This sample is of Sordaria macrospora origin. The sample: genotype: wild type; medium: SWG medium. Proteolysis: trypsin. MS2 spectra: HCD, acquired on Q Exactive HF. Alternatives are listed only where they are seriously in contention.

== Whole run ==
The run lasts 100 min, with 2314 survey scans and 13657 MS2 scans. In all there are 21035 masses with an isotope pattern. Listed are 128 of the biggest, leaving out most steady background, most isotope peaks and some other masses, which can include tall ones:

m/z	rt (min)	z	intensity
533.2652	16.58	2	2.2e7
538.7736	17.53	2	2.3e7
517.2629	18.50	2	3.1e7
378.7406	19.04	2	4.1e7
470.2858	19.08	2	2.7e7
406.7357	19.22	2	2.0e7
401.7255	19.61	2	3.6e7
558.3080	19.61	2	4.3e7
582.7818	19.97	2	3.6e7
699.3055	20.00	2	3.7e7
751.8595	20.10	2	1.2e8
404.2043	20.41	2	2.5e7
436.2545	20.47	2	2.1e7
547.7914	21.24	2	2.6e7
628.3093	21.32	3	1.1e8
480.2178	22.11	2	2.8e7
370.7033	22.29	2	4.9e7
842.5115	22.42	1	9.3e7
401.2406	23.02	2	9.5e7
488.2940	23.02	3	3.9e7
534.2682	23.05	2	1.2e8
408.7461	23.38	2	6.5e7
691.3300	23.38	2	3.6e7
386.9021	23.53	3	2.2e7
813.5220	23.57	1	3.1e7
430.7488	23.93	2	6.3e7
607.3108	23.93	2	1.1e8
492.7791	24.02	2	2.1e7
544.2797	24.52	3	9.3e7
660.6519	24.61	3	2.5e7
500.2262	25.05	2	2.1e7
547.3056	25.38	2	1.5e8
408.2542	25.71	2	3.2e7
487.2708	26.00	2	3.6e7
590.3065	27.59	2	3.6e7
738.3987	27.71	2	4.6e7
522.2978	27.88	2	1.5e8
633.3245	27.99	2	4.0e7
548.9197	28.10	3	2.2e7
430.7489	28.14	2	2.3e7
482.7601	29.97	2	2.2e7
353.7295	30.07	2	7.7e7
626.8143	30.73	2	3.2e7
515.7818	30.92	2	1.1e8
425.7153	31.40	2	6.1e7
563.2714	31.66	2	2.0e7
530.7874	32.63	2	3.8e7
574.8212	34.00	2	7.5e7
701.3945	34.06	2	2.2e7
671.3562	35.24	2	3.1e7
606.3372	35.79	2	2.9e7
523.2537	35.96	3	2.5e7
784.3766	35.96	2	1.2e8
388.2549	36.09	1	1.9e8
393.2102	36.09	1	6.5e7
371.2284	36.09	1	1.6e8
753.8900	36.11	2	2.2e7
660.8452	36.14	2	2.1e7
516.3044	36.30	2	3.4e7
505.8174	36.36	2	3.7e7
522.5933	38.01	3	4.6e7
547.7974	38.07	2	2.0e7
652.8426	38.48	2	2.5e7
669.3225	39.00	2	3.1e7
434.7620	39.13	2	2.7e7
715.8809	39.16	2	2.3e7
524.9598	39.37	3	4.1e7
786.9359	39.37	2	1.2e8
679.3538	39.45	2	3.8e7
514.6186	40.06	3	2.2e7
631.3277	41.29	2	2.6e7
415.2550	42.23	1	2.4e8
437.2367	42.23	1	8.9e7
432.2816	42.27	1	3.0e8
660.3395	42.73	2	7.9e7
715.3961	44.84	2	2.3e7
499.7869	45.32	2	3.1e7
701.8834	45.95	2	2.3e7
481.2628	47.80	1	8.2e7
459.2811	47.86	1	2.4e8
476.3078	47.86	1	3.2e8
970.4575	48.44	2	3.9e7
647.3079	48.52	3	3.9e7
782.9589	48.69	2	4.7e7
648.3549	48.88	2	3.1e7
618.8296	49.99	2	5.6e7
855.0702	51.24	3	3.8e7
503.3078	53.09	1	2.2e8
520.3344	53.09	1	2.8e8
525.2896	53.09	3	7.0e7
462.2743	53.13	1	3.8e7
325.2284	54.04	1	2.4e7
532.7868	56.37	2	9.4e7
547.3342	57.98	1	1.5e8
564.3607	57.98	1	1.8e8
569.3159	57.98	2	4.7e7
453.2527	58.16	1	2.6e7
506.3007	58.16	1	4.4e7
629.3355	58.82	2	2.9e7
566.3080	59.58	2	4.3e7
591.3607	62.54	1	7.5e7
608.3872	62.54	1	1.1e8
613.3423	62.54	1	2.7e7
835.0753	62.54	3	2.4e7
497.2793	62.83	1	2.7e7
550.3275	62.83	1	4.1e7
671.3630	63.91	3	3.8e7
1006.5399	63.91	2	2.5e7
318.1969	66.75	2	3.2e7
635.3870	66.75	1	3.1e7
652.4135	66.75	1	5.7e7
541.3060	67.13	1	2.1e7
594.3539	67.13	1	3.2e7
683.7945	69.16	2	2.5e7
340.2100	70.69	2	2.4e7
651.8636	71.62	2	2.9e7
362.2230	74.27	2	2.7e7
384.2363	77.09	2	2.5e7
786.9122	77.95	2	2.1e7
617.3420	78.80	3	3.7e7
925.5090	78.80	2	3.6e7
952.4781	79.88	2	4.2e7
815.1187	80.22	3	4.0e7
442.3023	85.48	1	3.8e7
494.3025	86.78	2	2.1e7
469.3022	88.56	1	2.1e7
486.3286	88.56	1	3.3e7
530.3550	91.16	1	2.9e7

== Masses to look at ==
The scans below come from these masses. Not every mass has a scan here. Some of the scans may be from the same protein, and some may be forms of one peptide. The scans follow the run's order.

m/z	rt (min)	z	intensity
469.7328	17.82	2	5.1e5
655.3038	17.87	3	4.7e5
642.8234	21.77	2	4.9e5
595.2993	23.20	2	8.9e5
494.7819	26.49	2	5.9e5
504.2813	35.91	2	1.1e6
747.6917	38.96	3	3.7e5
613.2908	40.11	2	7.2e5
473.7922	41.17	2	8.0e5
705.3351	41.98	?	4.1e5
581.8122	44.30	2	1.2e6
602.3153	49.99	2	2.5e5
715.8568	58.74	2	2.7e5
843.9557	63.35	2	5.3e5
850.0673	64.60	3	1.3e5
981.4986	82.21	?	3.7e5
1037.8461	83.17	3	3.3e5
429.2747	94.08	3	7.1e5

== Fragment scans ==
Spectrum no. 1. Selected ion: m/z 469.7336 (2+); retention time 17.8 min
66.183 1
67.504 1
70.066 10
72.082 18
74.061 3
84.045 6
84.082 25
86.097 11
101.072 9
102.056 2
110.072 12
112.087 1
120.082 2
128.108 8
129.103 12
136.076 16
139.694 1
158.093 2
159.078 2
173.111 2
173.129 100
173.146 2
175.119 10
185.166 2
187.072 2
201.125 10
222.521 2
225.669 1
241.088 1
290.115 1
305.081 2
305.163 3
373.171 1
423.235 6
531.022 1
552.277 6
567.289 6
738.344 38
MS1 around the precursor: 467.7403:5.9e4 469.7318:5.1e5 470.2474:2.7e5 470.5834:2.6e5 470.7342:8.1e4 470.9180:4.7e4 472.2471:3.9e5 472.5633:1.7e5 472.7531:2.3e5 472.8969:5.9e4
Peaks accounted for: {"y1 +R": 175.12, "y3 +TF": 423.24, "y4 +E": 552.28, "y6 +GE": 738.34, "b2 +TV": 201.13, "y1-NH3": 158.09, "y2-NH3": 305.16, "a1": 74.06, "a2": 173.13, "int(GE-CO)": 159.08, "int(GE)": 187.07, "imm(V)": 72.08, "imm(E-H2O)": 84.05, "imm(E)": 102.06, "imm(R-NH3)": 112.09, "imm(F)": 120.08}
Peptide: TVGEETFR
Conf.: strong, 95%
Lower-ranked matches: nothing close

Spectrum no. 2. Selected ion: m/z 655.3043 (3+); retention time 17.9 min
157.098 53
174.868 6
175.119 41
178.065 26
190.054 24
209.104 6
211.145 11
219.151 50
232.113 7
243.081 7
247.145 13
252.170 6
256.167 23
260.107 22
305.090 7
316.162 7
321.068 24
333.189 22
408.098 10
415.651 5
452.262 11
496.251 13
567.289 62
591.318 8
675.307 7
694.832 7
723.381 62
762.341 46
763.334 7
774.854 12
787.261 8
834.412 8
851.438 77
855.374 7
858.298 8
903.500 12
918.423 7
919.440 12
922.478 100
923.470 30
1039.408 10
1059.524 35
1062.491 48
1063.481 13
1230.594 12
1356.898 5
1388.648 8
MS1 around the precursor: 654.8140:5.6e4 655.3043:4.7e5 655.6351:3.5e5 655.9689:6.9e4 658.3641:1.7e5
Peaks accounted for: {"y1 +R": 175.12, "y3 +SA": 333.19, "y4 +Y": 496.25, "y5 +A": 567.29, "y7 +GV": 723.38, "y8 +Q": 851.44, "y9 +A": 922.48, "y10 +H": 1059.52, "y12 +GN": 1230.59, "y14 +SA": 1388.65, "y14++": 694.83, "y15++ +C(cam)": 774.85, "b2 +GV": 157.10, "b3 +V": 256.17, "y3-NH3": 316.16, "y8-NH3": 834.41, "int(HA)": 209.10, "int(VC(cam)-CO)": 232.11, "int(VC(cam))": 260.11, "int(C(cam)C(cam))": 321.07, "int(C(cam)C(cam)S)": 408.10}
Peptide: GVVC(cam)C(cam)SAGNHAQGVAYSAR
Conf.: very strong, 99%
Lower-ranked matches: nothing close

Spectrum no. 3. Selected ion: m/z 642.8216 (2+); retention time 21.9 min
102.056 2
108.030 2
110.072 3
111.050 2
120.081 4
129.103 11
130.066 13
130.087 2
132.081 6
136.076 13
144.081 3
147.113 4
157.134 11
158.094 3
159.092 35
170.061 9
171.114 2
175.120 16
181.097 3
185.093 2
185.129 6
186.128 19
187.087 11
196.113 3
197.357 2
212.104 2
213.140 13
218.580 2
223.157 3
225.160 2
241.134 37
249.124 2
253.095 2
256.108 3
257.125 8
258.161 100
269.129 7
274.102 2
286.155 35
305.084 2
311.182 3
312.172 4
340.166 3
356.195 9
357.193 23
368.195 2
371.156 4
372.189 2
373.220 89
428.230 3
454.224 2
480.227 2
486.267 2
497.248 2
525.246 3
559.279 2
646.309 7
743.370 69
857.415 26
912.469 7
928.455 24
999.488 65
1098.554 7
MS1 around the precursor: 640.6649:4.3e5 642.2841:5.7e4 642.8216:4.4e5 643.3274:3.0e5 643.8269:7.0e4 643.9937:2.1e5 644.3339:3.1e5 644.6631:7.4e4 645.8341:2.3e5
Peaks accounted for: {"y1 +R": 175.12, "y3 +PT": 373.22, "y5 +AD": 559.28, "y7 +PS": 743.37, "y7++": 372.19, "y8 +N": 857.42, "y9 +A": 928.46, "y10 +A": 999.49, "y11 +V": 1098.55, "b2 +WV": 286.16, "b3 +A": 357.19, "b4 +A": 428.23, "y1-NH3": 158.09, "y3-NH3": 356.20, "b5-NH3": 525.25, "a2": 258.16, "int(VA)": 171.11, "int(PS)": 185.09, "int(NP)": 212.10, "int(AAN)": 257.13, "int(SAD)": 274.10, "int(PSAD)": 371.16, "imm(W)": 159.09}
Peptide: WVAANPSADPTR
Conf.: very strong, 99%
Lower-ranked matches: nothing close

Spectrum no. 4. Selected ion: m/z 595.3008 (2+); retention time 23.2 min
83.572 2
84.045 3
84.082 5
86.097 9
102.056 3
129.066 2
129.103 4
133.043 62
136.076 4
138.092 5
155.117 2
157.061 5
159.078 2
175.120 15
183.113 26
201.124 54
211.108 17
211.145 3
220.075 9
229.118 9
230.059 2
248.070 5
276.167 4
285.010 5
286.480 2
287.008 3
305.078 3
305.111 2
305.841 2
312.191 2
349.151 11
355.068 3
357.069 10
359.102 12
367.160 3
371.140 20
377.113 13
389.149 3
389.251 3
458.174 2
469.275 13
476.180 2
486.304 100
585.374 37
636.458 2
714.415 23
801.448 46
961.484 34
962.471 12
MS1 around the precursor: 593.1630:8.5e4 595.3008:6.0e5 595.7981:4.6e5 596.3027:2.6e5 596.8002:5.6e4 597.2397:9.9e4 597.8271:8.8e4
Peaks accounted for: {"y1 +R": 175.12, "y2 +T": 276.17, "y3 +L": 389.25, "y4 +P": 486.30, "y5 +V": 585.37, "y6 +E": 714.42, "y7 +S": 801.45, "y8 +C(cam)": 961.48, "b2 +EV": 229.12, "b3 +C(cam)": 389.15, "b4 +S": 476.18, "y4-NH3": 469.28, "b2-H2O": 211.11, "b3-H2O": 371.14, "b4-H2O": 458.17, "a1": 102.06, "a2": 201.12, "int(PL)": 211.15, "int(C(cam)S-CO)": 220.08, "int(C(cam)S-H2O)": 230.06, "int(C(cam)S)": 248.07, "int(PLT)": 312.19, "int(C(cam)SE-H2O)": 359.10, "int(C(cam)SE)": 377.11, "imm(E-H2O)": 84.05, "imm(L/I)": 86.10, "imm(C(cam))": 133.04}
Peptide: EVC(cam)SEVPLTR
Conf.: very strong, 99%
Lower-ranked matches: nothing close

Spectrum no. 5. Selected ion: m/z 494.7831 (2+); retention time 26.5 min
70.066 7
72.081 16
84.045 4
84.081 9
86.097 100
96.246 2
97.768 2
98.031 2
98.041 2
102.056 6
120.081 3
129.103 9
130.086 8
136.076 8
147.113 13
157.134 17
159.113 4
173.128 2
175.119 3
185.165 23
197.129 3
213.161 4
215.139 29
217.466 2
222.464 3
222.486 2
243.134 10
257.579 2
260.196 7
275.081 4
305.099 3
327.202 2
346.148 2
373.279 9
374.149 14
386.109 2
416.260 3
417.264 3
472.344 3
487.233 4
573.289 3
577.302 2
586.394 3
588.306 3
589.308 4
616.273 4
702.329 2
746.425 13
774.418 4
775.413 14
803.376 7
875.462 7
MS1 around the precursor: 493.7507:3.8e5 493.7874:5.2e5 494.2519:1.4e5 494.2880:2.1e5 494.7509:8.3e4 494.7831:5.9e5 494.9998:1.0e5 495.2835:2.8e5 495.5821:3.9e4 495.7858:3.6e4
Peaks accounted for: {"y1 +K": 147.11, "y2 +L": 260.20, "y3 +L": 373.28, "y4 +V": 472.34, "y5 +N": 586.39, "y6 +C(cam)": 746.43, "y7 +E": 875.46, "b2 +LE": 243.13, "b5 +C(cam)NV": 616.27, "y1-H2O": 129.10, "y1-NH3": 130.09, "a2": 215.14, "int(VL-CO)": 185.17, "int(VL)": 213.16, "int(C(cam)N)": 275.08, "int(NVL)": 327.20, "int(C(cam)NV)": 374.15, "int(C(cam)NVL)": 487.23, "imm(V)": 72.08, "imm(E-H2O)": 84.05, "imm(K-NH3)": 84.08, "imm(L/I)": 86.10}
Peptide: LEC(cam)NVLLK
Conf.: very strong, 99%
Lower-ranked matches: nothing close

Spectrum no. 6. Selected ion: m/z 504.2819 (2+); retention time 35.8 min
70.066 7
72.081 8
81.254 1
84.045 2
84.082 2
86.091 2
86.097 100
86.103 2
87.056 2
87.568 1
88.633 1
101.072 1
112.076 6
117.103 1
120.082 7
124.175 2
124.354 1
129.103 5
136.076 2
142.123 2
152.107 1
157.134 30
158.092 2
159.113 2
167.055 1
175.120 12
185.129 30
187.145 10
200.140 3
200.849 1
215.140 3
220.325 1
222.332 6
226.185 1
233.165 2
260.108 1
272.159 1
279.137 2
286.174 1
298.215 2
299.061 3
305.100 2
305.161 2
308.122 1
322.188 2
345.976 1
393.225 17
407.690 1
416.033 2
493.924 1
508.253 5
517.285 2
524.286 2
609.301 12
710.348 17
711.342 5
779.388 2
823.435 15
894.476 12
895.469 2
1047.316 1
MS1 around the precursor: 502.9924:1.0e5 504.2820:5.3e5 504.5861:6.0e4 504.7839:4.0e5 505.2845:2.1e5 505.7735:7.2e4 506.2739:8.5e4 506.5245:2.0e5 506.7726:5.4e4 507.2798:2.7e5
Peaks accounted for: {"y1 +R": 175.12, "y2 +F": 322.19, "y3 +A": 393.23, "y4 +D": 508.25, "y5 +T": 609.30, "y6 +T": 710.35, "y7 +L": 823.44, "y8 +A": 894.48, "b2 +IA": 185.13, "b3 +L": 298.22, "y1-NH3": 158.09, "y2-NH3": 305.16, "a2": 157.13, "int(LT-CO)": 187.15, "int(LT)": 215.14, "imm(L/I)": 86.10, "imm(F)": 120.08}
Peptide: IALTTDAFR
Conf.: very strong, 99%
Lower-ranked matches: nothing close

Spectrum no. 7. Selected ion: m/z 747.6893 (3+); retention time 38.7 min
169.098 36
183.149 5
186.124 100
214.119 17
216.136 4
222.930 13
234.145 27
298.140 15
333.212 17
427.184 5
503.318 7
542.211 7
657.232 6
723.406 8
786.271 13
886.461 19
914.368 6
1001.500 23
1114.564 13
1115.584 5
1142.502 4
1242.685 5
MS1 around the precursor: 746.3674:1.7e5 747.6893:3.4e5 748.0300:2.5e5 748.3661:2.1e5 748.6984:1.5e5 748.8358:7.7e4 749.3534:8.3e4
Peaks accounted for: {"y2 +SK": 234.15, "y3 +V": 333.21, "y5 +GL": 503.32, "y7 +GY": 723.41, "y8 +Y": 886.46, "y9 +D": 1001.50, "y10 +I": 1114.56, "y11 +K": 1242.69, "b2 +NV": 214.12, "y2-H2O": 216.14, "a2": 186.12, "int(PA)": 169.10, "int(PAE)": 298.14, "int(PAEE)": 427.18, "int(PAEED)": 542.21}
Peptide: NVPAEEDDEKIDYGYGLVSK
Conf.: strong, 90%
Lower-ranked matches: nothing close

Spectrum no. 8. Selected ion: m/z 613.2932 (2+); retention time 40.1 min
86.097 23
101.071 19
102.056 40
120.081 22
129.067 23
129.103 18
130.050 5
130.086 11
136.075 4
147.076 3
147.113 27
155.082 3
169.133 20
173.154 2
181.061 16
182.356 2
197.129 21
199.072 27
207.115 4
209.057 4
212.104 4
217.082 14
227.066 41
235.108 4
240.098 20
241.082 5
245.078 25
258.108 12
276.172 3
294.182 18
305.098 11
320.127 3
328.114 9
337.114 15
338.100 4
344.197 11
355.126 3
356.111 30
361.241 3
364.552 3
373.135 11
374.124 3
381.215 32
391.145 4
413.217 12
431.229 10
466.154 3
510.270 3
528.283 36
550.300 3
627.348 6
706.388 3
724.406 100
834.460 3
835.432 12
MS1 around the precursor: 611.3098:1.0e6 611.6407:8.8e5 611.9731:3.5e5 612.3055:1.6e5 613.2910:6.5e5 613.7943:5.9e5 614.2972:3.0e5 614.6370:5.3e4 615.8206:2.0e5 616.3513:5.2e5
Peaks accounted for: {"y1 +K": 147.11, "y2 +F": 294.18, "y3 +S": 381.22, "y4 +F": 528.28, "y5 +V": 627.35, "y6 +P": 724.41, "b2 +ED": 245.08, "b3 +E": 374.12, "y1-H2O": 129.10, "y1-NH3": 130.09, "y2-H2O": 276.17, "y4-H2O": 510.27, "y7-H2O": 834.46, "y7-NH3": 835.43, "b2-H2O": 227.07, "b3-H2O": 356.11, "a1": 102.06, "a2": 217.08, "int(PV-CO)": 169.13, "int(PV)": 197.13, "int(FS-CO)": 207.12, "int(FS)": 235.11, "int(EQ-H2O)": 240.10, "int(EQ)": 258.11, "int(PVF)": 344.20, "int(DEQ-H2O)": 355.13, "int(DEQ)": 373.14, "int(PVFS)": 431.23, "imm(Q)": 101.07, "imm(F)": 120.08}
Peptide: EDEQPVFSFK
Conf.: very strong, 99%
Lower-ranked matches: nothing close

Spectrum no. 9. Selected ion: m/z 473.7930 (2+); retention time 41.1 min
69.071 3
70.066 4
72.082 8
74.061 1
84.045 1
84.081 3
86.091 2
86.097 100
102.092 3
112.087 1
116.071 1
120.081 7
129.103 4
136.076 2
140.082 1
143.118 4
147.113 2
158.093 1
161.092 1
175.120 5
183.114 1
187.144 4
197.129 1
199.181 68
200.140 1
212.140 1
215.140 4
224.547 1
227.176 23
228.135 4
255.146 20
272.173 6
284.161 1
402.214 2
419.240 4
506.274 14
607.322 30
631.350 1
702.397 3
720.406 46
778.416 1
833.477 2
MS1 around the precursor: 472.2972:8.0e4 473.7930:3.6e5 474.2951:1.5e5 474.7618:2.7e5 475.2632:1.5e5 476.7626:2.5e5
Peaks accounted for: {"y1 +R": 175.12, "y2 +P": 272.17, "y3 +F": 419.24, "y4 +S": 506.27, "y5 +T": 607.32, "y6 +I": 720.41, "b2 +LI": 227.18, "y1-NH3": 158.09, "y2-NH3": 255.15, "y3-NH3": 402.21, "y6-H2O": 702.40, "a2": 199.18, "int(IT-CO)": 187.14, "int(IT-H2O)": 197.13, "int(IT)": 215.14, "imm(P)": 70.07, "imm(T)": 74.06, "imm(L/I)": 86.10, "imm(R-NH3)": 112.09, "imm(F)": 120.08}
Peptide: LIITSFPR
Conf.: very strong, 99%
Lower-ranked matches: nothing close

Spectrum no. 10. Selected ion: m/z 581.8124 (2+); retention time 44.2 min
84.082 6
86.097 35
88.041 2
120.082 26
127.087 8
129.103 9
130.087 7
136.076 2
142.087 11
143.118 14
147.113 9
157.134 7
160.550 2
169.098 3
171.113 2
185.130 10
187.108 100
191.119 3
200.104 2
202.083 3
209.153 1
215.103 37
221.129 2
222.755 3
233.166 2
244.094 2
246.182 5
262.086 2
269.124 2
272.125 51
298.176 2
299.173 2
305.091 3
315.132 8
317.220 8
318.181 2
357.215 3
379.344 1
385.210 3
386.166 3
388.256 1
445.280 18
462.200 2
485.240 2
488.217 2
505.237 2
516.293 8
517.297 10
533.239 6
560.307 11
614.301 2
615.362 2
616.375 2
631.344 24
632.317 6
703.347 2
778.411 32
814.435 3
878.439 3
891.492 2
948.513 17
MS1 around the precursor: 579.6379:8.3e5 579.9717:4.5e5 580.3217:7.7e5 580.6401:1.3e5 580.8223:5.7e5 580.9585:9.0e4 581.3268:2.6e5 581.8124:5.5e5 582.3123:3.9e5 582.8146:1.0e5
Peaks accounted for: {"y1 +K": 147.11, "y2 +V": 246.18, "y3 +A": 317.22, "y4 +A": 388.26, "y5 +G": 445.28, "y6 +D": 560.31, "y7 +A": 631.34, "y8 +F": 778.41, "y9 +L": 891.49, "y10 +G": 948.51, "b2 +DV": 215.10, "b3 +G": 272.13, "b4 +L": 385.21, "y1-H2O": 129.10, "y1-NH3": 130.09, "a1": 88.04, "a2": 187.11, "a4": 357.22, "int(GL-CO)": 143.12, "int(GL)": 171.11, "int(GAA)": 200.10, "int(ADG)": 244.09, "int(GAAV)": 299.17, "int(ADGA)": 315.13, "int(GLF)": 318.18, "imm(K-NH3)": 84.08, "imm(L/I)": 86.10, "imm(F)": 120.08}
Peptide: DVGLFADGAAVK
Conf.: very strong, 99%
Lower-ranked matches: nothing close

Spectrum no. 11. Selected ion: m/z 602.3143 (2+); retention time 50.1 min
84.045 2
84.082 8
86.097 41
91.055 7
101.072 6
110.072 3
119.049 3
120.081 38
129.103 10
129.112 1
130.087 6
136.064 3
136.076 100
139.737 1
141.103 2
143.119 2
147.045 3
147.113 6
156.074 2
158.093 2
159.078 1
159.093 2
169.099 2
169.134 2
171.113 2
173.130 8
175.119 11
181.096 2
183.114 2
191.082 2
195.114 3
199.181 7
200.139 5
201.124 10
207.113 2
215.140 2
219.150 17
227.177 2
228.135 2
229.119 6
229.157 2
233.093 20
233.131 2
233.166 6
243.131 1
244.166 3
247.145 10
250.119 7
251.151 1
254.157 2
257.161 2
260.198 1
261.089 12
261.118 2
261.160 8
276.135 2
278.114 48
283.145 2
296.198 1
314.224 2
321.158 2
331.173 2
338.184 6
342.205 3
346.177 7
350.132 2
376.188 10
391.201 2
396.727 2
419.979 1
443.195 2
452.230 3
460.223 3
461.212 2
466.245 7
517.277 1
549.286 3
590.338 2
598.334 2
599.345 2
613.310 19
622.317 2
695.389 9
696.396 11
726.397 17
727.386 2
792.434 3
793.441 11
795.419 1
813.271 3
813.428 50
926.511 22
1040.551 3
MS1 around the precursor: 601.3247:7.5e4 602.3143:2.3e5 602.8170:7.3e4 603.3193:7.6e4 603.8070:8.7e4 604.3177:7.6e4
Peaks accounted for: {"y1 +R": 175.12, "y2 +Y": 338.18, "y3 +Q": 466.25, "y4 +F": 613.31, "y5 +L": 726.40, "y6 +S": 813.43, "y7 +I": 926.51, "y8 +N": 1040.55, "b2 +YN": 278.11, "b3 +I": 391.20, "y1-NH3": 158.09, "y2-NH3": 321.16, "y6-H2O": 795.42, "b2-NH3": 261.09, "b4-H2O": 460.22, "a2": 250.12, "int(IS-CO)": 173.13, "int(IS-H2O)": 183.11, "int(NI-CO)": 200.14, "int(IS)": 201.12, "int(NI)": 228.14, "int(LF-CO)": 233.17, "int(LF)": 261.16, "int(FQ)": 276.14, "imm(Q-NH3)": 84.05, "imm(L/I)": 86.10, "imm(Q)": 101.07, "imm(F)": 120.08, "imm(Y)": 136.08}
Peptide: YNISLFQYR
Conf.: very strong, 99%
Lower-ranked matches: nothing close

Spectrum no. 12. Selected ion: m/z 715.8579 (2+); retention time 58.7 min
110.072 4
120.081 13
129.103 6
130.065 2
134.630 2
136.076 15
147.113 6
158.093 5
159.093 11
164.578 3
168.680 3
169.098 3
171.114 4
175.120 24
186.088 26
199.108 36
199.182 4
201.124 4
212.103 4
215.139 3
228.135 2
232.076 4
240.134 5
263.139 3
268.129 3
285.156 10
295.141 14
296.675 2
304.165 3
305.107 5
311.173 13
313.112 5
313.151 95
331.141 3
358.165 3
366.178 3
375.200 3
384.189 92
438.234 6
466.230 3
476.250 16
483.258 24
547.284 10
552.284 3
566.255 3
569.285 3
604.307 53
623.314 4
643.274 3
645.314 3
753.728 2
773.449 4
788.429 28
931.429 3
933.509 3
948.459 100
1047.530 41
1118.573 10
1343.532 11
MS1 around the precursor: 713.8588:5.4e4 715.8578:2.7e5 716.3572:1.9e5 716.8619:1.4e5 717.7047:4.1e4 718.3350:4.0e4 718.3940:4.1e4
Peaks accounted for: nothing assigned
Peptide: no reliable match

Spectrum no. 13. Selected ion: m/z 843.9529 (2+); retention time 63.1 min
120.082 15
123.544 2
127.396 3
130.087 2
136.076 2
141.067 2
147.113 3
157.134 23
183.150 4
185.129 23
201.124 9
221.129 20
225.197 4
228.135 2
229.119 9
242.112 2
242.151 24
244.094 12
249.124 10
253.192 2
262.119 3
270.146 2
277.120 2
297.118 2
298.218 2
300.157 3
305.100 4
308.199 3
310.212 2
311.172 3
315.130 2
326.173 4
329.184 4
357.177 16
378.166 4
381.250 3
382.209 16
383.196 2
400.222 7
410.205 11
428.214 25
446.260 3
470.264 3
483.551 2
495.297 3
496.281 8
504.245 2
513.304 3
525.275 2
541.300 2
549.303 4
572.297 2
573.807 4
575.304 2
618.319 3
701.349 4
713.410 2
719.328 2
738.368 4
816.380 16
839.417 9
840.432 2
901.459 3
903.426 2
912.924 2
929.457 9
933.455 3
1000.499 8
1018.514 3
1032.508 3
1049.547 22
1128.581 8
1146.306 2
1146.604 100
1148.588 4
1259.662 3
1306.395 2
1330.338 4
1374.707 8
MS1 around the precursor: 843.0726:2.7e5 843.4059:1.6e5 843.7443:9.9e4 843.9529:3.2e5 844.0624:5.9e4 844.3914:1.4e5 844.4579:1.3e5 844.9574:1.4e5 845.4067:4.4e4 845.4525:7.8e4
Peaks accounted for: {"y1 +K": 147.11, "y4 +DLA": 446.26, "y5 +E": 575.30, "y6 +Y": 738.37, "y7 +T": 839.42, "y9 +PL": 1049.55, "y9++": 525.28, "y10 +P": 1146.60, "y10++": 573.81, "y12 +DL": 1374.71, "b2 +AL": 185.13, "b3 +G": 242.15, "b5 +AD": 428.21, "b6 +L": 541.30, "y1-NH3": 130.09, "y2-NH3": 201.12, "y10-H2O": 1128.58, "b5-H2O": 410.21, "a2": 157.13, "a5": 400.22, "a6": 513.30, "int(DL)": 229.12, "int(GAD)": 244.09, "int(ADL)": 300.16, "int(LPP)": 308.20, "int(DLP)": 326.17, "int(LGAD)": 357.18, "int(PPLTYE)": 701.35, "int(PLTYED)": 719.33, "imm(Y)": 136.08}
Peptide: ALGADLPPLTYEDLAK
Conf.: very strong, 99%
Lower-ranked matches: nothing close

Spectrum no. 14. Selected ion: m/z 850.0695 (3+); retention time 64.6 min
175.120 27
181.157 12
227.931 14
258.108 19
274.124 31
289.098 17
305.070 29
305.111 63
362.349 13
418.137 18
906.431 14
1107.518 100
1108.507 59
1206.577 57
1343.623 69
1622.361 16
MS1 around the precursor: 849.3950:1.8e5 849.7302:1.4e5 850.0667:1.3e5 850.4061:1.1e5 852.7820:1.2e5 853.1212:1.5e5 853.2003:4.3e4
Peaks accounted for: {"y1 +R": 175.12, "y10": 1107.52, "y11 +V": 1206.58, "y12 +H": 1343.62, "b2 +IC(cam)": 274.12, "int(QE)": 258.11, "int(C(cam)Q)": 289.10}
Peptide: IC(cam)QEVVDEMVHVTTDEAC(cam)AAIR with an M+2 precursor
Conf.: weak, 60%
Lower-ranked matches: nothing close

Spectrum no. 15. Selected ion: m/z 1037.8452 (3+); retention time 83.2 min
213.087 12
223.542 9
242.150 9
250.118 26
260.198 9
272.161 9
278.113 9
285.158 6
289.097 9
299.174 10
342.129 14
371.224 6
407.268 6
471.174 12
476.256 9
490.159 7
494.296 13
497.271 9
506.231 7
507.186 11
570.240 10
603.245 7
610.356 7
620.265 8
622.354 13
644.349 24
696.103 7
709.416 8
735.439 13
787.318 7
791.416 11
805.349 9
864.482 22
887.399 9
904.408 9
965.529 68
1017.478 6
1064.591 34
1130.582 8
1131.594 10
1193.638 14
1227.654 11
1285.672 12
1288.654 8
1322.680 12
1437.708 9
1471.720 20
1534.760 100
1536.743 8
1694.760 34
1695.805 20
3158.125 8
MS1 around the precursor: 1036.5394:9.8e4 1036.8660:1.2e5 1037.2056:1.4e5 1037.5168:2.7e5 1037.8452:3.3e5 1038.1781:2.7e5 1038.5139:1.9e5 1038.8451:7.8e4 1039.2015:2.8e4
Peaks accounted for: {"y2 +LK": 260.20, "y3 +F": 407.27, "y4 +S": 494.30, "y5 +Q": 622.35, "y6 +L": 735.44, "y7 +E": 864.48, "y8 +T": 965.53, "y9 +V": 1064.59, "y10 +E": 1193.64, "y11 +E": 1322.68, "y12 +D": 1437.71, "y13 +P": 1534.76, "b2 +NY": 278.11, "b5 +GGD": 507.19, "b6 +I": 620.27, "b8 +GQ": 805.35, "b9 +V": 904.41, "b13": 1288.65, "b5-NH3": 490.16, "b6-NH3": 603.25, "a2": 250.12, "int(PD)": 213.09, "int(IQ)": 242.15, "int(LTG)": 272.16, "int(GQV)": 285.16, "int(QC(cam))": 289.10, "int(PDE)": 342.13, "int(PDEE)": 471.17, "int(PDEEV)": 570.24}
Peptide: NYGGDIGQVLTGIQC(cam)PDEEVTELQSFLK with an M+1 precursor
Conf.: very strong, 98%
Lower-ranked matches: nothing close

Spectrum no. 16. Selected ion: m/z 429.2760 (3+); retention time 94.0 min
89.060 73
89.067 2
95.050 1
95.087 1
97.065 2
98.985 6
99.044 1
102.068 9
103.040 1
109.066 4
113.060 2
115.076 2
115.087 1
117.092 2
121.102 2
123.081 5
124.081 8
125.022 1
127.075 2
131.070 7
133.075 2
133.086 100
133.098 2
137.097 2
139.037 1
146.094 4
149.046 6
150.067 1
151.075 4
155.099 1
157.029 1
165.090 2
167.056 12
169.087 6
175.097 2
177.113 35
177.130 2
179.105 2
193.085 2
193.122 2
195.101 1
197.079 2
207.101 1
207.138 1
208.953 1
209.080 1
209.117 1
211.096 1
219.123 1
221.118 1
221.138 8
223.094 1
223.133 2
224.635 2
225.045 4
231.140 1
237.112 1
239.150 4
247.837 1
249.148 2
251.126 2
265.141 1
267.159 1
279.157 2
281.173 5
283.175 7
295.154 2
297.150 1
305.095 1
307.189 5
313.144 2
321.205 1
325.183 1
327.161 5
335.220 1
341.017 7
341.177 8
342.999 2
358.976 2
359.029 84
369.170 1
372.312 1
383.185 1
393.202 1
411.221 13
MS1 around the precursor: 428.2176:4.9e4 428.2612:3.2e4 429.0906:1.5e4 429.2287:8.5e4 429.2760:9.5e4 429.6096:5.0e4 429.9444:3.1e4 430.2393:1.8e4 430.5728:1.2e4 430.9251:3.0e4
Peaks accounted for: nothing assigned
Peptide: unassigned

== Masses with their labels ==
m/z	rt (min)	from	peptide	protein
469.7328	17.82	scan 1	TVGEETFR	Threonine dehydratase (A0A8S8ZL54)
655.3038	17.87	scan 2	GVVC(cam)C(cam)SAGNHAQGVAYSAR	Threonine dehydratase (A0A8S8ZL54)
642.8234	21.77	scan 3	WVAANPSADPTR	Threonine dehydratase (A0A8S8ZL54)
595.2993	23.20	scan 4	EVC(cam)SEVPLTR	Threonine dehydratase (A0A8S8ZL54)
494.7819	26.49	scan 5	LEC(cam)NVLLK	Threonine dehydratase (A0A8S8ZL54)
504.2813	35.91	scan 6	IALTTDAFR	Eburicol 14-alpha-demethylase (A0A8S8ZRW9)
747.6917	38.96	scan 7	NVPAEEDDEKIDYGYGLVSK	Eburicol 14-alpha-demethylase (A0A8S8ZRW9)
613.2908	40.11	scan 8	EDEQPVFSFK	Threonine dehydratase (A0A8S8ZL54)
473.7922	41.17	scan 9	LIITSFPR	Threonine dehydratase (A0A8S8ZL54)
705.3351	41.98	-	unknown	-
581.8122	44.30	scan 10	DVGLFADGAAVK	Threonine dehydratase (A0A8S8ZL54)
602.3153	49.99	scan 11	YNISLFQYR	Threonine dehydratase (A0A8S8ZL54)
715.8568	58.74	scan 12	unknown	-
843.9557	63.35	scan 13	ALGADLPPLTYEDLAK	Eburicol 14-alpha-demethylase (A0A8S8ZRW9)
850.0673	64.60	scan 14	IC(cam)QEVVDEMVHVTTDEAC(cam)AAIR with an M+2 precursor (uncertain)	Threonine dehydratase (A0A8S8ZL54), if the peptide is right
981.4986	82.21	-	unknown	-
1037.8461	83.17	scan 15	NYGGDIGQVLTGIQC(cam)PDEEVTELQSFLK with an M+1 precursor	Threonine dehydratase (A0A8S8ZL54)
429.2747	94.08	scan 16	unknown	-

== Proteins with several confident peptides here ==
- Scans 1, 2, 3, 4, 5, 8, 9, 10, 11 and 15: 10 peptides of Threonine dehydratase (SMACR_07383, A0A8S8ZL54). These scans cover residues 119-126, 129-138, 146-153, 155-164, 183-201, 338-357, 403-414 and 568-604 of its 625 residues. Scan 14 may belong here too.
- Scans 6, 7 and 13: 3 peptides of Eburicol 14-alpha-demethylase (SMACR_05737, A0A8S8ZRW9). These scans cover residues 152-160, 339-354 and 436-455 of its 531 residues.